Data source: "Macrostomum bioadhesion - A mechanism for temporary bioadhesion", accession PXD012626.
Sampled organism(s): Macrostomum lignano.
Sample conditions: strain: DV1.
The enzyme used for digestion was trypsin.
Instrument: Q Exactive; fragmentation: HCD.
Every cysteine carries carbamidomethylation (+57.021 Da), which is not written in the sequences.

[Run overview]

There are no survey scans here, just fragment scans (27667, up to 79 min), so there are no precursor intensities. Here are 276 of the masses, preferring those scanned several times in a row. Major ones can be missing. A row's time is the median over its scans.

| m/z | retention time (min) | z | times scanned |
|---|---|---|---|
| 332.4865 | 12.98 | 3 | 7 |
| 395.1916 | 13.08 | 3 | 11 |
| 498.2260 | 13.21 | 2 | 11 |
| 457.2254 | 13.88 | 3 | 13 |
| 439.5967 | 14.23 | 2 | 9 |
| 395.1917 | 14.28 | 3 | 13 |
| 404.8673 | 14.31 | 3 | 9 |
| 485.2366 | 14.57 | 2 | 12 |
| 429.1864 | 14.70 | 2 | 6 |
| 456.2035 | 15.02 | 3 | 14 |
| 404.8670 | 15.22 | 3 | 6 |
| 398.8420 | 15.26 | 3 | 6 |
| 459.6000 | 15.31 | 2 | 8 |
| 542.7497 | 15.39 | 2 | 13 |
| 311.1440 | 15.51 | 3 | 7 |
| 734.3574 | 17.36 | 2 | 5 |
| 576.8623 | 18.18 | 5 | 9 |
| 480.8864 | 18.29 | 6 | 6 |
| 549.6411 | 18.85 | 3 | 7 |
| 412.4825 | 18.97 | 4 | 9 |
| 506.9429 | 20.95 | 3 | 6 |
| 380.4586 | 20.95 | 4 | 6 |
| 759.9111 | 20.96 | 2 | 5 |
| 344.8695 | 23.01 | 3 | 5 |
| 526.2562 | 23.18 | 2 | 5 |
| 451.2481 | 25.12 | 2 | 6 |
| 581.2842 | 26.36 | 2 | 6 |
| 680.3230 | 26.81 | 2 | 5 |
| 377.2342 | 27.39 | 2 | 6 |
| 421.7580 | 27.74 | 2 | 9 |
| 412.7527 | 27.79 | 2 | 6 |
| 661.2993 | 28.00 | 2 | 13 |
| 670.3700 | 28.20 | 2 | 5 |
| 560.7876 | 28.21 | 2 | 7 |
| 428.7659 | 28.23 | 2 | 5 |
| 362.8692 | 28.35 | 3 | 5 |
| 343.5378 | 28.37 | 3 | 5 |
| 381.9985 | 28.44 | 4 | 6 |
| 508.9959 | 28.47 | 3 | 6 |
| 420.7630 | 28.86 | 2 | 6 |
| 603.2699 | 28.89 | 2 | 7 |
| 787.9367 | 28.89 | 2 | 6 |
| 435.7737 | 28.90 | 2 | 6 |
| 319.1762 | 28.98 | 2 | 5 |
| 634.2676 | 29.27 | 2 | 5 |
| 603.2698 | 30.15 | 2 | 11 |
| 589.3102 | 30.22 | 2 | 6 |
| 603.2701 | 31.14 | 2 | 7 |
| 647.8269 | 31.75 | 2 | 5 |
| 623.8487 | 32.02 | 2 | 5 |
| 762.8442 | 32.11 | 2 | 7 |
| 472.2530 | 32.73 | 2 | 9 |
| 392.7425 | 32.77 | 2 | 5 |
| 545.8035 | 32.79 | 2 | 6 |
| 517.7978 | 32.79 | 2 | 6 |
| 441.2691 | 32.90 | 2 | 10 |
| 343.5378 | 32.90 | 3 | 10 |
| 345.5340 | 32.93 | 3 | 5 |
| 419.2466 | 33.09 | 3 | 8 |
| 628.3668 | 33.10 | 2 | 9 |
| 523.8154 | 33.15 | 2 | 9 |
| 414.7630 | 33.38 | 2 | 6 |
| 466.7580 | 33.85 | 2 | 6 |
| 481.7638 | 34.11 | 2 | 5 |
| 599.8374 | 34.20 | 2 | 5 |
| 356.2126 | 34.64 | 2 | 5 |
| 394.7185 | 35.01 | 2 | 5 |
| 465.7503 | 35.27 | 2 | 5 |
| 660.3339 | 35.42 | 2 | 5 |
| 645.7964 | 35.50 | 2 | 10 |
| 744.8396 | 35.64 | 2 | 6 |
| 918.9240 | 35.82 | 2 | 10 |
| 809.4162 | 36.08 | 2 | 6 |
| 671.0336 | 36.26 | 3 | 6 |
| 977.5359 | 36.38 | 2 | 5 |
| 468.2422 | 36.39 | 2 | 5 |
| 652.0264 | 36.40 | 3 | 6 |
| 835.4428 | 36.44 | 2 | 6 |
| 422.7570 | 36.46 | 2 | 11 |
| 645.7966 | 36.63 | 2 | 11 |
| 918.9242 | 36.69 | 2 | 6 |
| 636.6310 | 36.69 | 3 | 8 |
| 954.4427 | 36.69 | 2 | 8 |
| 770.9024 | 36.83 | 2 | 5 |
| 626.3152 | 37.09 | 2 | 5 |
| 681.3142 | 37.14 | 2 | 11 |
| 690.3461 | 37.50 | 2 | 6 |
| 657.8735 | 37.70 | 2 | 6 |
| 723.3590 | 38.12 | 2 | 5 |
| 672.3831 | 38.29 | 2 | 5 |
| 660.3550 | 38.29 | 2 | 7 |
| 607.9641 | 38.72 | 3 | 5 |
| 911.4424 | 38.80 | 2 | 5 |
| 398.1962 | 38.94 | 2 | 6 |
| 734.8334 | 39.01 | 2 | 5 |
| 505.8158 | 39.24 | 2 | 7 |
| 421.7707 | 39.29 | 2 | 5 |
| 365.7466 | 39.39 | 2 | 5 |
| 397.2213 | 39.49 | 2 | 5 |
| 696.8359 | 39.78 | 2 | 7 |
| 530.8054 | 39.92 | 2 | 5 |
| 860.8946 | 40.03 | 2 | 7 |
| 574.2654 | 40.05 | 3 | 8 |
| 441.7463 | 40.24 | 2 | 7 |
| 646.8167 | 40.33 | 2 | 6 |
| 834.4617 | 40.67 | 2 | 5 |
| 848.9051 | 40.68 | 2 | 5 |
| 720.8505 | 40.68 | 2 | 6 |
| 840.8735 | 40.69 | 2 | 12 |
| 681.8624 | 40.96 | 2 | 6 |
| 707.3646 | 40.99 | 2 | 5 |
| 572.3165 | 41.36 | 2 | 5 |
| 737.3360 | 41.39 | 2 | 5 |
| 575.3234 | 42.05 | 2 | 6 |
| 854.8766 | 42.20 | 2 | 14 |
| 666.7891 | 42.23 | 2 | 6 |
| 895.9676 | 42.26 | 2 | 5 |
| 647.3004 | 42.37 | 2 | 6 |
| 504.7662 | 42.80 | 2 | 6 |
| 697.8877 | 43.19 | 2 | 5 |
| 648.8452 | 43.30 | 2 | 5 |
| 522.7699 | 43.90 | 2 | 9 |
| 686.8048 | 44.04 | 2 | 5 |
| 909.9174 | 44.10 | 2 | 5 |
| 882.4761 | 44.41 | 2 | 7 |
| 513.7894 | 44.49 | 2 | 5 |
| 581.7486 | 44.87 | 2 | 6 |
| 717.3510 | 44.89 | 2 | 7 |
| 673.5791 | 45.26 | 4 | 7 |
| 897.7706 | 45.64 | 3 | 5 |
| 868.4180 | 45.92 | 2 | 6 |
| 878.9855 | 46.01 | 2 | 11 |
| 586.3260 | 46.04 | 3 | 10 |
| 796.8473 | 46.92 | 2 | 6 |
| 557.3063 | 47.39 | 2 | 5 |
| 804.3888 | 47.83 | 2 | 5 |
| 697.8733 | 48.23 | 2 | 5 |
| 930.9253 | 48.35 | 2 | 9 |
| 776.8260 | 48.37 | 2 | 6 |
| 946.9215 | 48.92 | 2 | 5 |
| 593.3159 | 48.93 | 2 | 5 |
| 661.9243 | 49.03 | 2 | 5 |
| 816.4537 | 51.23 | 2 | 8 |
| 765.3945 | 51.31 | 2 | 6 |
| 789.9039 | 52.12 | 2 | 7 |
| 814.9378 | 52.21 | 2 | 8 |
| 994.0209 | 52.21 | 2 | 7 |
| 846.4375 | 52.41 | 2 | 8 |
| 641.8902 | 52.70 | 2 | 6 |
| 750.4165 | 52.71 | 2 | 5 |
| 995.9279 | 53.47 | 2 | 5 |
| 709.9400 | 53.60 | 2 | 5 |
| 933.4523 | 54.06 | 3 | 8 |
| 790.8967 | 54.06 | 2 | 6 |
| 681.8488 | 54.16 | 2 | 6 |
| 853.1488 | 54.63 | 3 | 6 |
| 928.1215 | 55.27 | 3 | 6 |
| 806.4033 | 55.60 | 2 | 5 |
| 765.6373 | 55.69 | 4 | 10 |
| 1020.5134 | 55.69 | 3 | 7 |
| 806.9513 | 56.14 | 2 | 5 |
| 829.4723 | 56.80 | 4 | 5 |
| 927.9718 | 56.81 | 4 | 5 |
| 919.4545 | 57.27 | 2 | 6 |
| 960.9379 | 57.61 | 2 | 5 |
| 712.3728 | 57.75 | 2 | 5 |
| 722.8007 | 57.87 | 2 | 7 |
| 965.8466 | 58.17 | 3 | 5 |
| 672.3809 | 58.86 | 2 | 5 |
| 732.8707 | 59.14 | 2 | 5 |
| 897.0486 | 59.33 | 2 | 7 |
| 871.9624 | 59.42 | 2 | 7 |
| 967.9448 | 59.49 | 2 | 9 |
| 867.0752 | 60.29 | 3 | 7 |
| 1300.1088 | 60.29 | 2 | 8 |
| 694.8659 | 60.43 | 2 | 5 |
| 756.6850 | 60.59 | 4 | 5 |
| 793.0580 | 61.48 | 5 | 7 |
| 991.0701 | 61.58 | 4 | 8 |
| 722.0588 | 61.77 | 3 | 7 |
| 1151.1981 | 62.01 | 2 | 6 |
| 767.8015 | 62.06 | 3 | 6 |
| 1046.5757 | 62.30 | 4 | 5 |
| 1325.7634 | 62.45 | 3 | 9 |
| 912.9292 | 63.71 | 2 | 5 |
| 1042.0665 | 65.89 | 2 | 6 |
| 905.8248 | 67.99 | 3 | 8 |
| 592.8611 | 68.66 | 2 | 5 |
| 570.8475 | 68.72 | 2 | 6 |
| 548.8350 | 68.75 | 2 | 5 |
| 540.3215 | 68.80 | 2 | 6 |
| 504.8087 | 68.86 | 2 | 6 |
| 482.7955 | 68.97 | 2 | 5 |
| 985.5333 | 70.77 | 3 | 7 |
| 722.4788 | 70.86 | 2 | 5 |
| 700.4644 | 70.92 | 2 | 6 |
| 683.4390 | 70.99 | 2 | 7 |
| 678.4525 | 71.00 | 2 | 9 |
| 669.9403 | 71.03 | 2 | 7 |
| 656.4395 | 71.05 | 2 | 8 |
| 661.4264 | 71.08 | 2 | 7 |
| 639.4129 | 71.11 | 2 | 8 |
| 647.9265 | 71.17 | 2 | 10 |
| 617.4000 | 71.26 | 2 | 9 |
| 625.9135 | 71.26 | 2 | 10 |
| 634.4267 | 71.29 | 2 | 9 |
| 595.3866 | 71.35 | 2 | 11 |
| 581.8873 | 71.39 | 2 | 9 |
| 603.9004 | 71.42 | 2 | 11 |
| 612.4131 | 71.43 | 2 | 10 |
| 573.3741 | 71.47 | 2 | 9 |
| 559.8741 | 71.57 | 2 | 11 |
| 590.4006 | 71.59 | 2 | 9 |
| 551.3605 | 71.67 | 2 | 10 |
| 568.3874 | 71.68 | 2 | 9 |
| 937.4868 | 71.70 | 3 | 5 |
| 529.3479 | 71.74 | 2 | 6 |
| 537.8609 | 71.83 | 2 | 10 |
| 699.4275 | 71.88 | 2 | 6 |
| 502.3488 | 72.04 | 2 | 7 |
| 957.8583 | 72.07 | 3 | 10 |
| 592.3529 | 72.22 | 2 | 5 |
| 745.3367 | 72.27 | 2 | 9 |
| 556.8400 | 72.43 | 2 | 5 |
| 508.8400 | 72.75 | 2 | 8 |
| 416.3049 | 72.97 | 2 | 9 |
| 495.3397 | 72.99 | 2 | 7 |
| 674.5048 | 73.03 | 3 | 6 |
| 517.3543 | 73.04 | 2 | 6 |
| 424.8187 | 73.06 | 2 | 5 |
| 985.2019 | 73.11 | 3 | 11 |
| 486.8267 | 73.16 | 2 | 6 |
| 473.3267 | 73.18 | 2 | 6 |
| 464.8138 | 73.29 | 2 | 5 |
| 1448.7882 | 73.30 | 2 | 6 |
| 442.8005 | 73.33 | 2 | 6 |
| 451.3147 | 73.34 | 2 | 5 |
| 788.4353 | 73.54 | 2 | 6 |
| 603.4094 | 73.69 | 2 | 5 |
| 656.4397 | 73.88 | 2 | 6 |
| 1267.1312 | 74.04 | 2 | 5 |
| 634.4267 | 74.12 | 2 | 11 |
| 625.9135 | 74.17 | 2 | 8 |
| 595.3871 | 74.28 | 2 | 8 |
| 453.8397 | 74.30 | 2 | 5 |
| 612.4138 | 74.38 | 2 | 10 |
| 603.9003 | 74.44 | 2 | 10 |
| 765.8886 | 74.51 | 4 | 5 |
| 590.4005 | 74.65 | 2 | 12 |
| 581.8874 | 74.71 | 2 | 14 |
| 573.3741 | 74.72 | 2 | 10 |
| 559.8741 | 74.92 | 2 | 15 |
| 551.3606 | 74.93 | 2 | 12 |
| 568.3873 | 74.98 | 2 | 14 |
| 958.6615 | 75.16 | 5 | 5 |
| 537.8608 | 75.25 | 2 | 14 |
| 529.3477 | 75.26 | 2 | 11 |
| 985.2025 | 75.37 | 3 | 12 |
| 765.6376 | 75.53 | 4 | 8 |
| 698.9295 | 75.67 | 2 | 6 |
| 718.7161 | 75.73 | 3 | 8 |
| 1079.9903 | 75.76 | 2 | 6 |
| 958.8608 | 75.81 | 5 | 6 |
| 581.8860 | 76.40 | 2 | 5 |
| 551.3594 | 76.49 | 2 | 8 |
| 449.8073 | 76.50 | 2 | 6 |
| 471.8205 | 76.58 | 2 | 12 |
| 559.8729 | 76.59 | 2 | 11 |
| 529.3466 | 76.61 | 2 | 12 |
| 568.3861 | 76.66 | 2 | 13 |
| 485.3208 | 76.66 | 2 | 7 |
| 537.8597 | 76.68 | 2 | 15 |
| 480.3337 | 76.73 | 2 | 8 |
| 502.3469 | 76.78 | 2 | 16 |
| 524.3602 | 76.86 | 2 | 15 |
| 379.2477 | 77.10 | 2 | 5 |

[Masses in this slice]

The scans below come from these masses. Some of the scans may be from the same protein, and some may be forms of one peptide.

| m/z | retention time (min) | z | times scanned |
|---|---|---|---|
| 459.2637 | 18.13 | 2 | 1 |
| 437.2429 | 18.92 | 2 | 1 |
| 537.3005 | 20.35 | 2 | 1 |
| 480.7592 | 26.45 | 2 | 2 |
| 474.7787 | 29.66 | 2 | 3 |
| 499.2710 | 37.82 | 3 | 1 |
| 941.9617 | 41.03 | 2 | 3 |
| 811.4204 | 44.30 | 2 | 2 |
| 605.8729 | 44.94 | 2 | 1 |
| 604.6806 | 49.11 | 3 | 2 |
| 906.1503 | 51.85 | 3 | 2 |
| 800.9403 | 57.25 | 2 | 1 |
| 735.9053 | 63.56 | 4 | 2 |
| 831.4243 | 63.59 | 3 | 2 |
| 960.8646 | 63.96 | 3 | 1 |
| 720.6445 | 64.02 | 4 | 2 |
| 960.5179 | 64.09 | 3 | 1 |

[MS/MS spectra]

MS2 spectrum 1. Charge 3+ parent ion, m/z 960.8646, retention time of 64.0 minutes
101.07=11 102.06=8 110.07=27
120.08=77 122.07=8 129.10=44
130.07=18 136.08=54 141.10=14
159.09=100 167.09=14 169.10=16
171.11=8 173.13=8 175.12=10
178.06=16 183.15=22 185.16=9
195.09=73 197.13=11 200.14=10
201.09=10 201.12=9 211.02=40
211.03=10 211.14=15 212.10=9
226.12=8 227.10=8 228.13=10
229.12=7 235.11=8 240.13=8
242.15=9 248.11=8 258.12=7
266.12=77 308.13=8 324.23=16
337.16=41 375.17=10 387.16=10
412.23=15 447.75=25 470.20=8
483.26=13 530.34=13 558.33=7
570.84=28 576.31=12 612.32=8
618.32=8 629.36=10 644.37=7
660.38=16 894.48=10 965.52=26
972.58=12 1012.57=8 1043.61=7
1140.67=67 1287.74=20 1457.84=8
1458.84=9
What it could be:
- GHAAPILYAAWAEAGLFPASELLNLRK with an M+1 precursor (confidence 0.90)
Assigned peaks: 102.06 [E immonium]; 110.07 [H immonium]; 120.08 [F immonium]; 129.10 [y1-H2O+]; 136.08 [Y immonium]; 141.10 [int. AP-CO]; 159.09 [W immonium]; 167.09 [a2+]; 169.10 [int. AP]; 171.11 [int. GL]; 183.15 [int. PI-CO]; 195.09 [b2+]; 200.14 [y3-NH3++]; 201.09 [int. AE]; 211.14 [int. PI]; 228.13 [int. LN]; 235.11 [int. YA]; 240.13 [int. AAP]; 242.15 [int. AGL]; 248.11 [b3-H2O+]; 258.12 [int. AW]; 266.12 [b3+]; 324.23 [int. PIL]; 337.16 [b4+]; 387.16 [int. WAE]; 412.23 [b8++]; 447.75 [b9++]; 483.26 [b10++]; 530.34 [y4+]; 558.33 [int. PILYA]; 570.84 [y10++]; 576.31 [b11++]; 629.36 [int. PILYAA]; 644.37 [y11++]; 660.38 [b7+]; 894.48 [b9+]; 965.52 [b10+]; 972.58 [y8+]; 1043.61 [y9+]; 1140.67 [y10+]; 1287.74 [y11+]; 1457.84 [y13+]; 1458.84 [y13+ M+1]

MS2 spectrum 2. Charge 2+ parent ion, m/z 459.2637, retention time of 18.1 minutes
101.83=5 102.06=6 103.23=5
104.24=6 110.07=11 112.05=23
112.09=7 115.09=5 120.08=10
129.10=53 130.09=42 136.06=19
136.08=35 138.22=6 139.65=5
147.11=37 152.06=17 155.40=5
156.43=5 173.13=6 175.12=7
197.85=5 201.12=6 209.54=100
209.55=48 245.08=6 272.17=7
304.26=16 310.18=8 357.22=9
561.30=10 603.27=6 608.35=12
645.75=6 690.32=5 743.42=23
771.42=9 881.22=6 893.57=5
What it could be:
- LSRPPGYK (confidence 0.90)
Assigned peaks: 112.09 [R-NH3 immonium]; 129.10 [y1-H2O+]; 130.09 [y1-NH3+]; 136.08 [Y immonium]; 147.11 [y1+]; 173.13 [a2+]; 201.12 [b2+]; 310.18 [y2+]; 357.22 [b3+]; 561.30 [y5+]; 608.35 [b6+]; 743.42 [a7+]; 771.42 [b7+]

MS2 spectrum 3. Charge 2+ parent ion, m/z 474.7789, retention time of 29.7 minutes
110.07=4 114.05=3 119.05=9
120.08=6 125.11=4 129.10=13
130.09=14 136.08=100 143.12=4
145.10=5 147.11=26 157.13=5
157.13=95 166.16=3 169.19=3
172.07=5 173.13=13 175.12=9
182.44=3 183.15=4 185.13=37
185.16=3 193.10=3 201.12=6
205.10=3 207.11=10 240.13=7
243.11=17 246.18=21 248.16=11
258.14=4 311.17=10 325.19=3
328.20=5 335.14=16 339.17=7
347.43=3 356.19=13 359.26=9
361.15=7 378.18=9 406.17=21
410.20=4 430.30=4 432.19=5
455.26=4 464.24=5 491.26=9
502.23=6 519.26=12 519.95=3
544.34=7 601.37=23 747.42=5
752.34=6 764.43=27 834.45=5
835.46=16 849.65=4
What it could be:
- LAYGNALVK (confidence 0.99)
Assigned peaks: 129.10 [y1-H2O+]; 130.09 [y1-NH3+]; 136.08 [Y immonium]; 147.11 [y1+]; 157.13 [a2+]; 172.07 [int. GN]; 185.13 [b2+]; 243.11 [int. GNA]; 246.18 [y2+]; 335.14 [int. YGN]; 356.19 [int. GNAL]; 359.26 [y3+]; 406.17 [int. AYGN]; 430.30 [y4+]; 491.26 [a5+]; 502.23 [b5-NH3+]; 519.26 [b5+]; 544.34 [y5+]; 601.37 [y6+]; 764.43 [y7+]; 835.46 [y8+]

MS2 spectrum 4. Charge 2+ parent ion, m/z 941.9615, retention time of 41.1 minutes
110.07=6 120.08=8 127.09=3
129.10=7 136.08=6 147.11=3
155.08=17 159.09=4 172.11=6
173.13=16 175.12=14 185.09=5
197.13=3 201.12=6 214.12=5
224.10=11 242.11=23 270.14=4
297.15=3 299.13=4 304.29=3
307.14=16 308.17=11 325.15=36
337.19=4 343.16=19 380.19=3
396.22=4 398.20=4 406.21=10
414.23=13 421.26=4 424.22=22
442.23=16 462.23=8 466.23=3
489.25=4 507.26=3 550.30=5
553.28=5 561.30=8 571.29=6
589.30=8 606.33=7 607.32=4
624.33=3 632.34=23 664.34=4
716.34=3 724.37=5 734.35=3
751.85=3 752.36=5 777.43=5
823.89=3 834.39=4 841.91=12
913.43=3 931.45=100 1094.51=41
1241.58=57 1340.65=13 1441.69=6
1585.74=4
What it could be:
- SLPGSTVFYPSDAVSAER (confidence 0.99)
Assigned peaks: 120.08 [F immonium]; 127.09 [int. PG-CO]; 136.08 [Y immonium]; 155.08 [int. PG]; 173.13 [a2+]; 175.12 [y1+]; 185.09 [int. PS]; 201.12 [b2+]; 224.10 [int. PGS-H2O]; 242.11 [int. PGS]; 337.19 [b4-H2O+]; 343.16 [int. PGST]; 414.23 [a5+]; 424.22 [b5-H2O+]; 442.23 [b5+]; 462.23 [y4+]; 466.23 [y9++]; 561.30 [y5+]; 589.30 [int. PGSTVF]; 624.33 [b7-H2O+]; 632.34 [y6+]; 834.39 [y8+]; 841.91 [y16++]; 913.43 [y9-H2O+]; 931.45 [y9+]; 1094.51 [y10+]; 1241.58 [y11+]; 1340.65 [y12+]; 1441.69 [y13+]

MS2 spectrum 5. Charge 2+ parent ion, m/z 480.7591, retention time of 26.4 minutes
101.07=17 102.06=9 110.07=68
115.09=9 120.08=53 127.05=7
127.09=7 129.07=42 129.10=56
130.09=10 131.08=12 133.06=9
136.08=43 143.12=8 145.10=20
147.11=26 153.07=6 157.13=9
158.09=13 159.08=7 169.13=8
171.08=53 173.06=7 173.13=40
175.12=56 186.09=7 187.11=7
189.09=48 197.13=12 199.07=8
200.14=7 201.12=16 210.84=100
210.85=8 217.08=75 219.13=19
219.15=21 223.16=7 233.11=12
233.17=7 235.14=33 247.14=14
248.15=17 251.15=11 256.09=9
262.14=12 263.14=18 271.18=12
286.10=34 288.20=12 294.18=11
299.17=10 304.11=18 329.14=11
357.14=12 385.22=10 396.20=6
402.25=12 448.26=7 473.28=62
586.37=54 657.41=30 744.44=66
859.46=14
What it could be:
- TDSALANIR (confidence 0.99)
Assigned peaks: 158.09 [y1-NH3+]; 175.12 [y1+]; 189.09 [a2+]; 199.07 [b2-H2O+]; 217.08 [b2+]; 271.18 [y2-NH3+]; 286.10 [b3-H2O+]; 288.20 [y2+]; 299.17 [int. LAN]; 304.11 [b3+]; 357.14 [b4-H2O+]; 385.22 [y3-NH3+]; 402.25 [y3+]; 473.28 [y4+]; 586.37 [y5+]; 657.41 [y6+]; 744.44 [y7+]; 859.46 [y8+]

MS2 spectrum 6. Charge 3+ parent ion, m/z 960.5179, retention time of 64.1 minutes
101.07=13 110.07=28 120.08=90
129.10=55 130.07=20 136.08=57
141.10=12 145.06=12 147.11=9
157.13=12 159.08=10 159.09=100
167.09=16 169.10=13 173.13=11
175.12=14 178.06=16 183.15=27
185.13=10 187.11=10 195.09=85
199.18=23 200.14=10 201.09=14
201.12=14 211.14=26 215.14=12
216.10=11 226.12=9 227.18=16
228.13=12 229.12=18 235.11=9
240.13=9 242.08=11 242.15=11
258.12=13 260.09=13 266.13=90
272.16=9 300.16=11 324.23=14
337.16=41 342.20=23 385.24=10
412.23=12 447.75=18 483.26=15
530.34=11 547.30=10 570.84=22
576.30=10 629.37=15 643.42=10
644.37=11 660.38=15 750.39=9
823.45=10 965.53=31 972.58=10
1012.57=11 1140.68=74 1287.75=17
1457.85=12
What it could be:
- GHAAPILYAAWAEAGLFPASELLNLRK (confidence 0.90)
Assigned peaks: 110.07 [H immonium]; 120.08 [F immonium]; 129.10 [y1-H2O+]; 136.08 [Y immonium]; 141.10 [int. AP-CO]; 147.11 [y1+]; 159.08 [int. AS]; 159.09 [W immonium]; 167.09 [a2+]; 169.10 [int. AP]; 183.15 [int. PI-CO]; 195.09 [b2+]; 199.18 [int. IL-CO]; 200.14 [y3-NH3++]; 201.09 [int. AE]; 211.14 [int. PI]; 227.18 [int. IL]; 228.13 [int. LN]; 235.11 [int. YA]; 240.13 [int. AAP]; 242.15 [int. AGL]; 258.12 [int. AW]; 266.13 [b3+]; 324.23 [int. PIL]; 337.16 [b4+]; 412.23 [b8++]; 447.75 [b9++]; 483.26 [b10++]; 530.34 [y4+]; 547.30 [b6+]; 570.84 [y10++]; 576.30 [b11++]; 629.37 [int. PILYAA]; 643.42 [y5+]; 644.37 [y11++]; 660.38 [b7+]; 823.45 [b8+]; 965.53 [b10+]; 972.58 [y8+]; 1140.68 [y10+]; 1287.75 [y11+]; 1457.85 [y13+]

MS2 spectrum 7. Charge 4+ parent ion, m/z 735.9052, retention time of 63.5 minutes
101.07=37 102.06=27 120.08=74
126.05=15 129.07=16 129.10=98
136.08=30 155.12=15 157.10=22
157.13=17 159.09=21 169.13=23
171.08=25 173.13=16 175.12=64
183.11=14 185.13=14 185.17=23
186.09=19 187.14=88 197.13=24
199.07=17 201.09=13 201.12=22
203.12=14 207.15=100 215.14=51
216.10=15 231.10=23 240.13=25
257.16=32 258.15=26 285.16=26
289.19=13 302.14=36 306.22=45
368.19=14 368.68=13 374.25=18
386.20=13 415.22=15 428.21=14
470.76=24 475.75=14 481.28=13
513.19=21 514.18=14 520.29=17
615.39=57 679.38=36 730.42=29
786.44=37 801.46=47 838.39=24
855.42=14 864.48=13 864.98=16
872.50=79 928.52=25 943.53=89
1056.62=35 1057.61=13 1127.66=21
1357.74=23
What it could be:
- QSEADKLTIVGAGVTITEALAAADQLAKR (confidence 0.99)
Assigned peaks: 101.07 [a1+]; 102.06 [E immonium]; 175.12 [y1+]; 186.09 [int. GAG]; 199.07 [b2-NH3+]; 216.10 [b2+]; 240.13 [int. GVT-H2O]; 258.15 [int. GVT]; 285.16 [int. VGAG]; 302.14 [int. TEA]; 374.25 [y3+]; 415.22 [int. ITEA]; 428.21 [b8-H2O++]; 513.19 [b5-H2O+]; 514.18 [b5-NH3+]; 615.39 [y5+]; 679.38 [y13++]; 730.42 [y6+]; 786.44 [y15++]; 801.46 [y7+]; 855.42 [b8-H2O+]; 864.48 [y17++]; 864.98 [y17++ M+1]; 872.50 [y8+]; 928.52 [y19++]; 943.53 [y9+]; 1056.62 [y10+]; 1127.66 [y11+]; 1357.74 [y13+]

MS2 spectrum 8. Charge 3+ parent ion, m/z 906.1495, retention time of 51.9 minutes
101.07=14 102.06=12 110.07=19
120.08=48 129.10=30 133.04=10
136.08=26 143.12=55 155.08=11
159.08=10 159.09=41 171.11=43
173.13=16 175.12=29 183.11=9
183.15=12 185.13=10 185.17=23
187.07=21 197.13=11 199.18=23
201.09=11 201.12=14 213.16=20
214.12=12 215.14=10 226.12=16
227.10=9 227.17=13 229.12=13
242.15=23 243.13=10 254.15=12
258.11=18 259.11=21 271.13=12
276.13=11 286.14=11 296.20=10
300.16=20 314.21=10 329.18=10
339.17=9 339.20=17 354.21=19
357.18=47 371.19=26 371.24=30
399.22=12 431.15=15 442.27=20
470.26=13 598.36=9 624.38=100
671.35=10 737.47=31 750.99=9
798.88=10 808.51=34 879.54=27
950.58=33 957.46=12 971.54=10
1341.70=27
What it could be:
- VLTVEDHYPEGGLGEAVAAALPGVPVR (confidence 0.90)
Assigned peaks: 102.06 [E immonium]; 110.07 [H immonium]; 136.08 [Y immonium]; 175.12 [y1+]; 185.17 [a2+]; 213.16 [b2+]; 214.12 [int. AAA]; 242.15 [int. AVA]; 254.15 [int. PGV]; 258.11 [int. GEA]; 296.20 [b3-H2O+]; 300.16 [int. LGE]; 314.21 [b3+]; 339.20 [int. ALPG]; 354.21 [y3-NH3+]; 357.18 [int. EGGL]; 371.19 [int. LGEA]; 371.24 [y3+]; 624.38 [y6+]; 737.47 [y7+]; 798.88 [b15++]; 808.51 [y8+]; 879.54 [y9+]; 950.58 [y10+]; 957.46 [b8+]

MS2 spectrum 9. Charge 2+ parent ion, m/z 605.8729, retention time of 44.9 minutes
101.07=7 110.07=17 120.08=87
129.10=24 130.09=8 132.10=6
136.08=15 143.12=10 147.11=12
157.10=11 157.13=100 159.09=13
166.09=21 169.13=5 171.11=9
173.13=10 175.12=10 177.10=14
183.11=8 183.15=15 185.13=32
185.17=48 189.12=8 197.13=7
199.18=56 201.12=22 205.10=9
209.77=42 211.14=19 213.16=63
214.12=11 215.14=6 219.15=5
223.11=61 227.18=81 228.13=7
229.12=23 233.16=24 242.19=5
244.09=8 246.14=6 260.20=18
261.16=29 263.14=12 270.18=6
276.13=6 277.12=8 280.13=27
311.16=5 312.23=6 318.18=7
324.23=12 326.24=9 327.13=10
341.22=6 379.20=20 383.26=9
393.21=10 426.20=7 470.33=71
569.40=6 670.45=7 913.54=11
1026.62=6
What it could be:
- AILDQTVPLLK (confidence 0.98)
Assigned peaks: 101.07 [Q immonium]; 129.10 [y1-H2O+]; 130.09 [y1-NH3+]; 147.11 [y1+]; 157.13 [a2+]; 185.13 [b2+]; 242.19 [y2-H2O+]; 260.20 [y2+]; 324.23 [int. PLL]; 470.33 [y4+]; 569.40 [y5+]; 670.45 [y6+]; 913.54 [y8+]; 1026.62 [y9+]

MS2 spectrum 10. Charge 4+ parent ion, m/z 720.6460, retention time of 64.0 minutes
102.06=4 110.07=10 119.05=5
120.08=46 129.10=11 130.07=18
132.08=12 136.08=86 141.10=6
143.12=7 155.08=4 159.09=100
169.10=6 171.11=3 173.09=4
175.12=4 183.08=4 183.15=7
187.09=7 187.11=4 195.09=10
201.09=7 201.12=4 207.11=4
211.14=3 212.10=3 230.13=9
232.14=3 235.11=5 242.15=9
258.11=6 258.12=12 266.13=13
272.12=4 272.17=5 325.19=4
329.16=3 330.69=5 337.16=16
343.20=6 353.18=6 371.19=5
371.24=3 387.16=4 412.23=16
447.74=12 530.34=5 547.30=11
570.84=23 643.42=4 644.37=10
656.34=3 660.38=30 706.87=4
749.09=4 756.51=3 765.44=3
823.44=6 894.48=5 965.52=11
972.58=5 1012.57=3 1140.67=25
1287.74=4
The same neutral mass as scan 6, at another charge and at about the same time. The peaks in common include that scan's b10+, y4+, y5+, y8+, y10+, y10++, y11+ and y11++.
What it could be:
- GHAAPILYAAWAEAGLFPASELLNLRK (confidence 0.99)
Assigned peaks: 102.06 [E immonium]; 110.07 [H immonium]; 120.08 [F immonium]; 129.10 [y1-H2O+]; 136.08 [Y immonium]; 141.10 [int. AP-CO]; 143.12 [int. GL-CO]; 159.09 [W immonium]; 169.10 [int. AP]; 171.11 [int. GL]; 173.09 [int. AE-CO]; 183.08 [int. AE-H2O]; 183.15 [int. PI-CO]; 195.09 [b2+]; 201.09 [int. AE]; 207.11 [int. YA-CO]; 211.14 [int. PI]; 230.13 [int. AW-CO]; 235.11 [int. YA]; 242.15 [int. AGL]; 258.11 [int. EAG]; 258.12 [int. AW]; 266.13 [b3+]; 272.12 [int. AEA]; 329.16 [int. AAW]; 330.69 [b7++]; 337.16 [b4+]; 371.19 [int. EAGL]; 387.16 [int. WAE]; 412.23 [b8++]; 447.74 [b9++]; 530.34 [y4+]; 547.30 [b6+]; 570.84 [y10++]; 643.42 [y5+]; 644.37 [y11++]; 660.38 [b7+]; 756.51 [y6+]; 823.44 [b8+]; 894.48 [b9+]; 965.52 [b10+]; 972.58 [y8+]; 1140.67 [y10+]; 1287.74 [y11+]

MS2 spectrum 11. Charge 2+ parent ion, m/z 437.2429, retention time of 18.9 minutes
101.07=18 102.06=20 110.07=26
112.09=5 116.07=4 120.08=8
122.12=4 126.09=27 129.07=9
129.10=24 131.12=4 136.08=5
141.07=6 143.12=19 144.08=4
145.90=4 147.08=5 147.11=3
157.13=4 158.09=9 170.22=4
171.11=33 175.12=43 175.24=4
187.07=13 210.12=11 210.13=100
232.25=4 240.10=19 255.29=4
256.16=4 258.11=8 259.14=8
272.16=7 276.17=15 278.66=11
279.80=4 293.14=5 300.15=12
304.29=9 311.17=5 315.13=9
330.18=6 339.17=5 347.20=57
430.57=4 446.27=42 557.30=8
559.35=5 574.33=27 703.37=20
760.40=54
What it could be:
- LGEQVATR (confidence 0.99)
Assigned peaks: 101.07 [Q immonium]; 102.06 [E immonium]; 112.09 [R-NH3 immonium]; 143.12 [a2+]; 158.09 [y1-NH3+]; 171.11 [b2+]; 175.12 [y1+]; 187.07 [int. GE]; 240.10 [int. EQ-H2O]; 258.11 [int. EQ]; 259.14 [y2-NH3+]; 272.16 [a3+]; 276.17 [y2+]; 278.66 [y5-H2O++]; 300.15 [b3+]; 315.13 [int. GEQ]; 330.18 [y3-NH3+]; 347.20 [y3+]; 446.27 [y4+]; 557.30 [y5-NH3+]; 574.33 [y5+]; 703.37 [y6+]; 760.40 [y7+]

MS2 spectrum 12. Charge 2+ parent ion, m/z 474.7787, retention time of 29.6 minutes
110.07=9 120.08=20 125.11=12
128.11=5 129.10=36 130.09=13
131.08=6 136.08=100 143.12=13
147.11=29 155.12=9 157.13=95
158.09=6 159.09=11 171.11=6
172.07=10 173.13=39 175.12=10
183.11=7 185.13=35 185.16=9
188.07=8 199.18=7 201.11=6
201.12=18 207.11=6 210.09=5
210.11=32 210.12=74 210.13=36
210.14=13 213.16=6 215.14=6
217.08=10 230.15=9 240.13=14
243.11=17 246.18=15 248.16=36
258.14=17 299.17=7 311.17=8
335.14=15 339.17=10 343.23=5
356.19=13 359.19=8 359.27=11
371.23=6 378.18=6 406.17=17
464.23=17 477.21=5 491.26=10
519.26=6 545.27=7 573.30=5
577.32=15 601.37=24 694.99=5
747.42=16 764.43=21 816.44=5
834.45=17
The same precursor as scan 3 and at about the same time. Recurring here: that scan's b2+, b5+, y1+, y2+, y3+, y6+ and y7+.
What it could be:
- LAYGNALVK (confidence 0.95)
Assigned peaks: 129.10 [y1-H2O+]; 130.09 [y1-NH3+]; 136.08 [Y immonium]; 147.11 [y1+]; 157.13 [a2+]; 185.13 [b2+]; 243.11 [int. GNA]; 246.18 [y2+]; 299.17 [int. NAL]; 335.14 [int. YGN]; 356.19 [int. GNAL]; 359.27 [y3+]; 406.17 [int. AYGN]; 491.26 [a5+]; 519.26 [b5+]; 601.37 [y6+]; 764.43 [y7+]
Another precursor seems to contribute: LSGLLSETK (2+), giving 201.12 [b2+]; 248.16 [y2+]; 258.14 [b3+]; 371.23 [b4+]; 464.23 [y4+]; 577.32 [y5+]; 747.42 [y7+]; 834.45 [y8+]

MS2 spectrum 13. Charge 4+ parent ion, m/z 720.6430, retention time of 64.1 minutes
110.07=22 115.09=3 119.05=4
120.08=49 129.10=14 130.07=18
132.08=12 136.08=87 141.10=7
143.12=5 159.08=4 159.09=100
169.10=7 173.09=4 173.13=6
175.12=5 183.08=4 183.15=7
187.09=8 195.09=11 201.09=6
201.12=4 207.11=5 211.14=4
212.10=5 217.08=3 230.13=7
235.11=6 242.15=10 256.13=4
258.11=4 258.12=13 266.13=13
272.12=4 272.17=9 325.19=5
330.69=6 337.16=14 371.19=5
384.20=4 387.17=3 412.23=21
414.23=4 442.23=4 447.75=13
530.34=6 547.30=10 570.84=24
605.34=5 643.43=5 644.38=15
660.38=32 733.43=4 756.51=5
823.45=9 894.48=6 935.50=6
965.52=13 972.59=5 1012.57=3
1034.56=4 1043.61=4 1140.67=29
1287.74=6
The same neutral mass as scan 6, at another charge and at about the same time. Shared peaks include that scan's b10+, y4+, y5+, y8+, y10+, y10++, y11+ and y11++.
What it could be:
- GHAAPILYAAWAEAGLFPASELLNLRK (confidence 0.99)
Assigned peaks: 110.07 [H immonium]; 120.08 [F immonium]; 129.10 [y1-H2O+]; 136.08 [Y immonium]; 141.10 [int. AP-CO]; 159.08 [int. AS]; 159.09 [W immonium]; 169.10 [int. AP]; 173.09 [int. AE-CO]; 183.08 [int. AE-H2O]; 183.15 [int. PI-CO]; 195.09 [b2+]; 201.09 [int. AE]; 207.11 [int. YA-CO]; 211.14 [int. PI]; 217.08 [int. SE]; 230.13 [int. AW-CO]; 235.11 [int. YA]; 242.15 [int. AGL]; 256.13 [int. PAS]; 258.11 [int. EAG]; 258.12 [int. AW]; 266.13 [b3+]; 272.12 [int. AEA]; 330.69 [b7++]; 337.16 [b4+]; 371.19 [int. EAGL]; 387.17 [int. WAE]; 412.23 [b8++]; 447.75 [b9++]; 530.34 [y4+]; 547.30 [b6+]; 570.84 [y10++]; 643.43 [y5+]; 644.38 [y11++]; 660.38 [b7+]; 756.51 [y6+]; 823.45 [b8+]; 894.48 [b9+]; 965.52 [b10+]; 972.59 [y8+]; 1043.61 [y9+]; 1140.67 [y10+]; 1287.74 [y11+]

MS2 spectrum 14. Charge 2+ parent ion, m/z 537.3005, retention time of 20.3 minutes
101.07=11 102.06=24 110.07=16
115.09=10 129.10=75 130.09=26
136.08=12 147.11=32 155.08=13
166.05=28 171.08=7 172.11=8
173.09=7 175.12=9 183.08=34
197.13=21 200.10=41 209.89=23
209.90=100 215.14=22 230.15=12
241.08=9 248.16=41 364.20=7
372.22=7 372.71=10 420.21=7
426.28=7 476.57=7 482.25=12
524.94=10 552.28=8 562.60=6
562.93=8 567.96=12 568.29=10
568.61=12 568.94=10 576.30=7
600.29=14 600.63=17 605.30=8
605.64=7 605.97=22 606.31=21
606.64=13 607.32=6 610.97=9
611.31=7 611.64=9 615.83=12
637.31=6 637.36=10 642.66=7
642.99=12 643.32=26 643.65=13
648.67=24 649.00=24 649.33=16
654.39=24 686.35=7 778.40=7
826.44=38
What it could be:
- RVVALDGDTK (confidence 0.80)
Assigned peaks: 129.10 [y1-H2O+]; 130.09 [y1-NH3+]; 147.11 [y1+]; 230.15 [y2-H2O+]; 248.16 [y2+]; 420.21 [y4+]; 426.28 [b4+]; 637.36 [b6-NH3+]; 654.39 [b6+]; 826.44 [b8+]

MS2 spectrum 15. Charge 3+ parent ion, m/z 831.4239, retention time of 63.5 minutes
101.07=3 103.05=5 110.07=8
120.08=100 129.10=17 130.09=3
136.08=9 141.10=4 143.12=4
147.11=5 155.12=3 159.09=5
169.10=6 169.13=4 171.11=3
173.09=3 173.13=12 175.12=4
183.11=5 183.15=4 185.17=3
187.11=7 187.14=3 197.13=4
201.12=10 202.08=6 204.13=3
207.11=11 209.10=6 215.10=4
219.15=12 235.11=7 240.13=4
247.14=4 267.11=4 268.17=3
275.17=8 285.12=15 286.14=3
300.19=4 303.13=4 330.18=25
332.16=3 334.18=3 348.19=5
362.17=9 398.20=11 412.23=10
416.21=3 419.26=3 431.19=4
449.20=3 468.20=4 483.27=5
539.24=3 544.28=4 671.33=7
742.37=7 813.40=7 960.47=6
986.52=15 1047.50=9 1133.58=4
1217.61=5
What it could be:
- LSFVDVATGSLGQGLSFAAGMAHAGK (confidence 0.99)
Assigned peaks: 101.07 [Q immonium]; 110.07 [H immonium]; 120.08 [F immonium]; 129.10 [y1-H2O+]; 130.09 [y1-NH3+]; 143.12 [int. VA-CO]; 147.11 [y1+]; 171.11 [int. VA]; 173.09 [int. AT]; 173.13 [a2+]; 183.11 [b2-H2O+]; 187.11 [y2-NH3+]; 201.12 [b2+]; 204.13 [y2+]; 207.11 [int. SF-CO]; 209.10 [int. AH]; 215.10 [int. VD]; 219.15 [int. FV-CO]; 235.11 [int. SF]; 247.14 [int. FV]; 275.17 [y3+]; 286.14 [int. DVA]; 330.18 [b3-H2O+]; 334.18 [int. SFV]; 348.19 [b3+]; 362.17 [int. FVD]; 412.23 [y4+]; 449.20 [int. SFVD]; 483.27 [y5+]; 544.28 [b5-H2O+]; 671.33 [y7+]; 742.37 [y8+]; 813.40 [y9+]; 960.47 [y10+]; 1047.50 [y11+]; 1217.61 [y13+]

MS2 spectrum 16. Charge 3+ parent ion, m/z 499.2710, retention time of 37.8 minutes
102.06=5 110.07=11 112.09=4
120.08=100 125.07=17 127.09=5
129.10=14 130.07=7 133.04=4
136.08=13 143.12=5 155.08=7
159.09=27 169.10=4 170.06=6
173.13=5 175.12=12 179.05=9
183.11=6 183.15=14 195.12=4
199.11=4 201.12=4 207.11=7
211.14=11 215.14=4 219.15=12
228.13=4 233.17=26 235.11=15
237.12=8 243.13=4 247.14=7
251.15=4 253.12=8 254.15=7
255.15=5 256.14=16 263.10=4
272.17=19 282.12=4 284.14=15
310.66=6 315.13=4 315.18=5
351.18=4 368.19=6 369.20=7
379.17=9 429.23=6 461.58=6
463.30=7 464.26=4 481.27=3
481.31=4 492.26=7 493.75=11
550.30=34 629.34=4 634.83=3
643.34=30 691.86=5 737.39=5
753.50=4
What it could be:
- LPWLEVESNRPR (confidence 0.99)
Assigned peaks: 102.06 [E immonium]; 112.09 [R-NH3 immonium]; 159.09 [W immonium]; 175.12 [y1+]; 183.15 [a2+]; 211.14 [b2+]; 255.15 [y2-NH3+]; 272.17 [y2+]; 315.18 [y5++]; 429.23 [y7++]; 461.58 [y11+++]; 493.75 [y8++]; 550.30 [y9++]; 629.34 [y5+]; 634.83 [y10-NH3++]; 643.34 [y10++]; 691.86 [y11++]

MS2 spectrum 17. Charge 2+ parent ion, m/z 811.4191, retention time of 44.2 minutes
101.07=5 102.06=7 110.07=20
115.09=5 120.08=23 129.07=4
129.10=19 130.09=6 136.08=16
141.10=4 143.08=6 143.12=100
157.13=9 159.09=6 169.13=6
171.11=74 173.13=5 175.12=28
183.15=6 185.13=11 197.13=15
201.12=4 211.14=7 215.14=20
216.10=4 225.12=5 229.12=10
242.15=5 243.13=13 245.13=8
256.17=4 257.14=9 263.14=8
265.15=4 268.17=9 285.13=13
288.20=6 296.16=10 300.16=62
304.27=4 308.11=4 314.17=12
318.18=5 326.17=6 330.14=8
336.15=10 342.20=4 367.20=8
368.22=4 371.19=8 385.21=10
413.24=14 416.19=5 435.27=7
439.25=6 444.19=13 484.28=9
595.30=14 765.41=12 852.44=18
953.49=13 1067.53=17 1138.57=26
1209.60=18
What it could be:
- AVELAANTSGICFIR (confidence 0.99)
Assigned peaks: 102.06 [E immonium]; 115.09 [int. AA-CO]; 120.08 [F immonium]; 143.08 [int. AA]; 143.12 [a2+]; 157.13 [int. LA-CO]; 171.11 [b2+]; 175.12 [y1+]; 185.13 [int. LA]; 201.12 [int. VE-CO]; 215.14 [int. EL-CO]; 216.10 [int. NT]; 225.12 [int. EL-H2O]; 229.12 [int. VE]; 243.13 [int. EL]; 256.17 [int. LAA]; 288.20 [y2+]; 296.16 [int. ELA-H2O]; 300.16 [b3+]; 308.11 [int. CF]; 314.17 [int. ELA]; 342.20 [int. VEL]; 385.21 [int. ELAA]; 413.24 [b4+]; 435.27 [y3+]; 484.28 [b5+]; 595.30 [y4+]; 765.41 [y6+]; 852.44 [y7+]; 953.49 [y8+]; 1067.53 [y9+]; 1138.57 [y10+]; 1209.60 [y11+]

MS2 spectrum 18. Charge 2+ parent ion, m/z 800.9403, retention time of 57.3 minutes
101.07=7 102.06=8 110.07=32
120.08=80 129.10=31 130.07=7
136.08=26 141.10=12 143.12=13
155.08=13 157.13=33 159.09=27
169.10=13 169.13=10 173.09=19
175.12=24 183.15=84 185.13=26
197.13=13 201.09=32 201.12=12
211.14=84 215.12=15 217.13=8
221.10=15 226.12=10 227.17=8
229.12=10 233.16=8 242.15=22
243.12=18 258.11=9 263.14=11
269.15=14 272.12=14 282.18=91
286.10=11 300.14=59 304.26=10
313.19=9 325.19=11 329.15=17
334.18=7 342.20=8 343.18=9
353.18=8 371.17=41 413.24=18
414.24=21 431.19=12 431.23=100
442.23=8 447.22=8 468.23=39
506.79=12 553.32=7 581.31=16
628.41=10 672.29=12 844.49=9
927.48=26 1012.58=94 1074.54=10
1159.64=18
What it could be:
- AEAGLFPASELLNLR (confidence 0.99)
Assigned peaks: 102.06 [E immonium]; 120.08 [F immonium]; 173.09 [a2+]; 175.12 [y1+]; 201.09 [b2+]; 242.15 [int. AGL]; 258.11 [int. EAG]; 272.12 [b3+]; 329.15 [b4+]; 414.24 [y7-NH3++]; 442.23 [b5+]; 506.79 [y9++]; 628.41 [y5+]; 844.49 [y7+]; 1012.58 [y9+]; 1159.64 [y10+]

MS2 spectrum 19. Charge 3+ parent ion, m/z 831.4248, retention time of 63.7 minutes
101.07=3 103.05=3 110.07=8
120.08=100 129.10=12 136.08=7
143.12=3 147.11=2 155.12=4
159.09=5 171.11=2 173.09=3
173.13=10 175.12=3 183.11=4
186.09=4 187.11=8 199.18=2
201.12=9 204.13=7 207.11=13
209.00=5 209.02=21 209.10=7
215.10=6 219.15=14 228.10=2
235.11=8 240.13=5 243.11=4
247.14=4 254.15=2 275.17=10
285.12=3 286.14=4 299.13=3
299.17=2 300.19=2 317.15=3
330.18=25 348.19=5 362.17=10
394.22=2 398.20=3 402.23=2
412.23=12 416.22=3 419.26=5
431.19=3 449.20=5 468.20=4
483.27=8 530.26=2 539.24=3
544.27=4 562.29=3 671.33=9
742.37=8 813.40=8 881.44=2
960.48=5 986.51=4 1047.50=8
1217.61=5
The same precursor as scan 15 and at about the same time. Recurring here: that scan's y4+, y5+, y7+, y8+, y9+, y10+, y11+ and y13+.
What it could be:
- LSFVDVATGSLGQGLSFAAGMAHAGK (confidence 0.99)
Assigned peaks: 101.07 [Q immonium]; 110.07 [H immonium]; 120.08 [F immonium]; 129.10 [y1-H2O+]; 143.12 [int. VA-CO]; 147.11 [y1+]; 171.11 [int. VA]; 173.09 [int. AT]; 173.13 [a2+]; 183.11 [b2-H2O+]; 186.09 [int. GQ]; 187.11 [y2-NH3+]; 201.12 [b2+]; 204.13 [y2+]; 207.11 [int. SF-CO]; 209.10 [int. AH]; 215.10 [int. VD]; 219.15 [int. FV-CO]; 235.11 [int. SF]; 243.11 [int. GQG]; 247.14 [int. FV]; 275.17 [y3+]; 286.14 [int. DVA]; 299.17 [int. LGQ]; 317.15 [int. ATGS]; 330.18 [b3-H2O+]; 348.19 [b3+]; 362.17 [int. FVD]; 394.22 [y4-H2O+]; 412.23 [y4+]; 449.20 [int. SFVD]; 483.27 [y5+]; 544.27 [b5-H2O+]; 562.29 [b5+]; 671.33 [y7+]; 742.37 [y8+]; 813.40 [y9+]; 960.48 [y10+]; 1047.50 [y11+]; 1217.61 [y13+]

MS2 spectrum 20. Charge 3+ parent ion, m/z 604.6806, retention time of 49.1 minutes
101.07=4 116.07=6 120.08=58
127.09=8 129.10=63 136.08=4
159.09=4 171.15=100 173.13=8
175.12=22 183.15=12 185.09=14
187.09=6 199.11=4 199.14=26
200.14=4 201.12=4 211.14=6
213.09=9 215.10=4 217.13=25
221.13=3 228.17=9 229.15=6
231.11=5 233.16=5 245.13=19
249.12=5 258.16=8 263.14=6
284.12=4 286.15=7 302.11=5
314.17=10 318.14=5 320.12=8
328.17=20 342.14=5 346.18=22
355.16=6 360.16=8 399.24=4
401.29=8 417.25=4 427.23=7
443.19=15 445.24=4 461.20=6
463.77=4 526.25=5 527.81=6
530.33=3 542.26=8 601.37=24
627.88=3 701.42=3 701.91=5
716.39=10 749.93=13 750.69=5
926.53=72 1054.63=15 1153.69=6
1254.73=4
What it could be:
- VVDPFTVKPIDAELLR (confidence 0.99)
Assigned peaks: 120.08 [F immonium]; 171.15 [a2+]; 173.13 [int. TV-CO]; 175.12 [y1+]; 183.15 [int. PI-CO]; 185.09 [int. DP-CO]; 199.14 [b2+]; 201.12 [int. TV]; 211.14 [int. PI]; 213.09 [int. DP]; 215.10 [int. VD]; 217.13 [int. PF-CO]; 221.13 [int. FT-CO]; 228.17 [int. VK]; 231.11 [int. FT-H2O]; 245.13 [int. PF]; 249.12 [int. FT]; 314.17 [b3+]; 328.17 [int. PFT-H2O]; 346.18 [int. PFT]; 360.16 [int. DPF]; 401.29 [y3+]; 445.24 [int. PFTV]; 461.20 [int. DPFT]; 463.77 [y8++]; 526.25 [int. PIDAE]; 527.81 [y9++]; 530.33 [y4+]; 601.37 [y5+]; 627.88 [y11++]; 701.42 [y12++]; 716.39 [y6+]; 749.93 [y13++]; 926.53 [y8+]; 1054.63 [y9+]; 1153.69 [y10+]

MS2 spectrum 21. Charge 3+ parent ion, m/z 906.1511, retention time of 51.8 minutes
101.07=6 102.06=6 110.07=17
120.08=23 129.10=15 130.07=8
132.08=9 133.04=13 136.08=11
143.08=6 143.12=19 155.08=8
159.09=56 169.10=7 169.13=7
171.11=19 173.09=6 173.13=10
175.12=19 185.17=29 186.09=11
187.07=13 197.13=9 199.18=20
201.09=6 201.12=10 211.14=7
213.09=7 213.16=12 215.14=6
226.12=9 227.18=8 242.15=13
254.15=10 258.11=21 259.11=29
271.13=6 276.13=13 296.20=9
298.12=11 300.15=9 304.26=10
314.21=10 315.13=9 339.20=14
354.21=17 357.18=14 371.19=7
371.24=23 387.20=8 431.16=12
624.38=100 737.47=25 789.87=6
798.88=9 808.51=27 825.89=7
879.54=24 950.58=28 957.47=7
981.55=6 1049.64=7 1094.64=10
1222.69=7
Same precursor as scan 8 and at about the same time. Recurring here: scan 8's b15++, y1+, y3+, y6+, y7+, y8+, y9+ and y10+.
What it could be:
- VLTVEDHYPEGGLGEAVAAALPGVPVR (confidence 0.90)
Assigned peaks: 102.06 [E immonium]; 110.07 [H immonium]; 136.08 [Y immonium]; 143.08 [int. AA]; 143.12 [int. GL-CO]; 155.08 [int. PG]; 169.13 [int. VP-CO]; 171.11 [int. GL]; 173.09 [int. EA-CO]; 173.13 [int. TV-CO]; 175.12 [y1+]; 185.17 [a2+]; 187.07 [int. EG]; 197.13 [int. VP]; 201.09 [int. EA]; 201.12 [int. TV]; 211.14 [int. LP]; 213.16 [b2+]; 215.14 [int. LT]; 242.15 [int. AVA]; 254.15 [int. PGV]; 258.11 [int. GEA]; 296.20 [b3-H2O+]; 300.15 [int. LGE]; 314.21 [b3+]; 339.20 [int. ALPG]; 354.21 [y3-NH3+]; 357.18 [int. EGGL]; 371.19 [int. LGEA]; 371.24 [y3+]; 624.38 [y6+]; 737.47 [y7+]; 789.87 [b15-H2O++]; 798.88 [b15++]; 808.51 [y8+]; 879.54 [y9+]; 950.58 [y10+]; 957.47 [b8+]; 1049.64 [y11+]

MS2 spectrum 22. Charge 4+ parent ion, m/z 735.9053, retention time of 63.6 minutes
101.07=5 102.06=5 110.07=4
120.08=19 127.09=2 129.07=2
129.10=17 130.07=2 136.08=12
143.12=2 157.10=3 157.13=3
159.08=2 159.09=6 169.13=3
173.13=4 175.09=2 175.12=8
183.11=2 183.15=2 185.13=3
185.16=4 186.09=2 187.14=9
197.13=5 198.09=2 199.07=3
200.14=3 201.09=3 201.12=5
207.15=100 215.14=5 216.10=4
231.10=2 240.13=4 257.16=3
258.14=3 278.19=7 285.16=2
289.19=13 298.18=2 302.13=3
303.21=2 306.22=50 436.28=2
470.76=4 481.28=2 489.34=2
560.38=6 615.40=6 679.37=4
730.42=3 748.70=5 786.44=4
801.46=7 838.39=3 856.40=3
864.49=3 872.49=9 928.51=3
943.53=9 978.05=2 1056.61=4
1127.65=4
Same precursor as scan 7 and at about the same time. Shared peaks include scan 7's y8+, y9+, y10+, y11+, y13++, y15++, y17++ and y19++.
What it could be:
- QSEADKLTIVGAGVTITEALAAADQLAKR (confidence 0.99)
Assigned peaks: 101.07 [a1+]; 102.06 [E immonium]; 175.12 [y1+]; 198.09 [b2-H2O+]; 199.07 [b2-NH3+]; 216.10 [b2+]; 303.21 [y2+]; 615.40 [y5+]; 679.37 [y13++]; 730.42 [y6+]; 786.44 [y15++]; 801.46 [y7+]; 856.40 [b8-NH3+]; 864.49 [y17++]; 872.49 [y8+]; 928.51 [y19++]; 943.53 [y9+]; 978.05 [y20++]; 1056.61 [y10+]; 1127.65 [y11+]

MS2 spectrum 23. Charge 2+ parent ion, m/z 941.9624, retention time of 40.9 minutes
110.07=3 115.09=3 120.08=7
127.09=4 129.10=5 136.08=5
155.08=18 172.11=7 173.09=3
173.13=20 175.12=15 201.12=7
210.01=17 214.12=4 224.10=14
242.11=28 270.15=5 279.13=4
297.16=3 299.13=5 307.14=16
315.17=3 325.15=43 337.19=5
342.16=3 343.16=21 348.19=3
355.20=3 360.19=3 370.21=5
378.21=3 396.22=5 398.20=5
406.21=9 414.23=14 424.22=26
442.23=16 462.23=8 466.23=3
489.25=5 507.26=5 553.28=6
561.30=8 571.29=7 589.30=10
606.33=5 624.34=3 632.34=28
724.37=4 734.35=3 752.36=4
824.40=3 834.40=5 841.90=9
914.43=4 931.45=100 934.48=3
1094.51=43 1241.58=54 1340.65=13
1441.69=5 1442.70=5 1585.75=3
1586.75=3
Same precursor as scan 4 and at about the same time. Shared peaks include scan 4's y8+, y9+, y9++, y10+, y11+, y12+, y13+ and y16++.
What it could be:
- SLPGSTVFYPSDAVSAER (confidence 0.99)
Assigned peaks: 120.08 [F immonium]; 127.09 [int. PG-CO]; 136.08 [Y immonium]; 155.08 [int. PG]; 173.13 [a2+]; 175.12 [y1+]; 201.12 [b2+]; 224.10 [int. PGS-H2O]; 242.11 [int. PGS]; 337.19 [b4-H2O+]; 343.16 [int. PGST]; 348.19 [int. TVF]; 355.20 [b4+]; 414.23 [a5+]; 424.22 [b5-H2O+]; 442.23 [b5+]; 462.23 [y4+]; 466.23 [y9++]; 561.30 [y5+]; 589.30 [int. PGSTVF]; 624.34 [b7-H2O+]; 632.34 [y6+]; 834.40 [y8+]; 841.90 [y16++]; 914.43 [y9-NH3+]; 931.45 [y9+]; 1094.51 [y10+]; 1241.58 [y11+]; 1340.65 [y12+]; 1441.69 [y13+]; 1442.70 [y13+ M+1]; 1585.75 [y15+]; 1586.75 [y15+ M+1]

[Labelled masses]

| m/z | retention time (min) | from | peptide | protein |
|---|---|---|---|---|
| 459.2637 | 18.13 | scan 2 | LSRPPGYK | transketolase (A0A267FS13) |
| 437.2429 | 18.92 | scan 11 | LGEQVATR | transketolase (A0A267FS13) |
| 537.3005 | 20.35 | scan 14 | RVVALDGDTK (uncertain) | transketolase (A0A267FS13), if the peptide is right |
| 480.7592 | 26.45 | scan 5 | TDSALANIR | transketolase (A0A267FS13) |
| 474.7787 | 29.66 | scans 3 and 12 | LAYGNALVK | transketolase (A0A267FS13) |
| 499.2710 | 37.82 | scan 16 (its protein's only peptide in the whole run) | LPWLEVESNRPR | PSP domain-containing protein (A0A1I8IUQ8) (rests on one peptide) |
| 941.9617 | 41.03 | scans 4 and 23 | SLPGSTVFYPSDAVSAER | transketolase (A0A267FS13) |
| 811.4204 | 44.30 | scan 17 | AVELAANTSGICFIR | transketolase (A0A267FS13) |
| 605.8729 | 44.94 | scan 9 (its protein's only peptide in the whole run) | AILDQTVPLLK | Dienelactone hydrolase domain-containing protein (A0A267GFU4) (rests on one peptide) |
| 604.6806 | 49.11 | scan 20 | VVDPFTVKPIDAELLR | transketolase (A0A267FS13) |
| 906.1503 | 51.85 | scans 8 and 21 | VLTVEDHYPEGGLGEAVAAALPGVPVR | a variant or close relative of transketolase (A0A267FS13) |
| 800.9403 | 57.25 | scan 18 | AEAGLFPASELLNLR | transketolase (A0A267FS13) |
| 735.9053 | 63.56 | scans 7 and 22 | QSEADKLTIVGAGVTITEALAAADQLAKR | transketolase (A0A267FS13) |
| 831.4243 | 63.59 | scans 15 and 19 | LSFVDVATGSLGQGLSFAAGMAHAGK | transketolase (A0A267FS13) |
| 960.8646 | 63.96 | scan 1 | GHAAPILYAAWAEAGLFPASELLNLRK with an M+1 precursor | transketolase (A0A267FS13) |
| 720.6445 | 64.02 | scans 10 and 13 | GHAAPILYAAWAEAGLFPASELLNLRK | transketolase (A0A267FS13) |
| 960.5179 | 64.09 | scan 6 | GHAAPILYAAWAEAGLFPASELLNLRK | transketolase (A0A267FS13) |

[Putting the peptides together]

- Scans 1, 2, 3, 4, 5, 6, 7, 8, 10, 11, 12, 13, 15, 17, 18, 19, 20, 21, 22 and 23: 12 peptides of transketolase (BOX15_Mlig009967g1, A0A267FS13) or of its close relatives. Scan 14 may belong here too.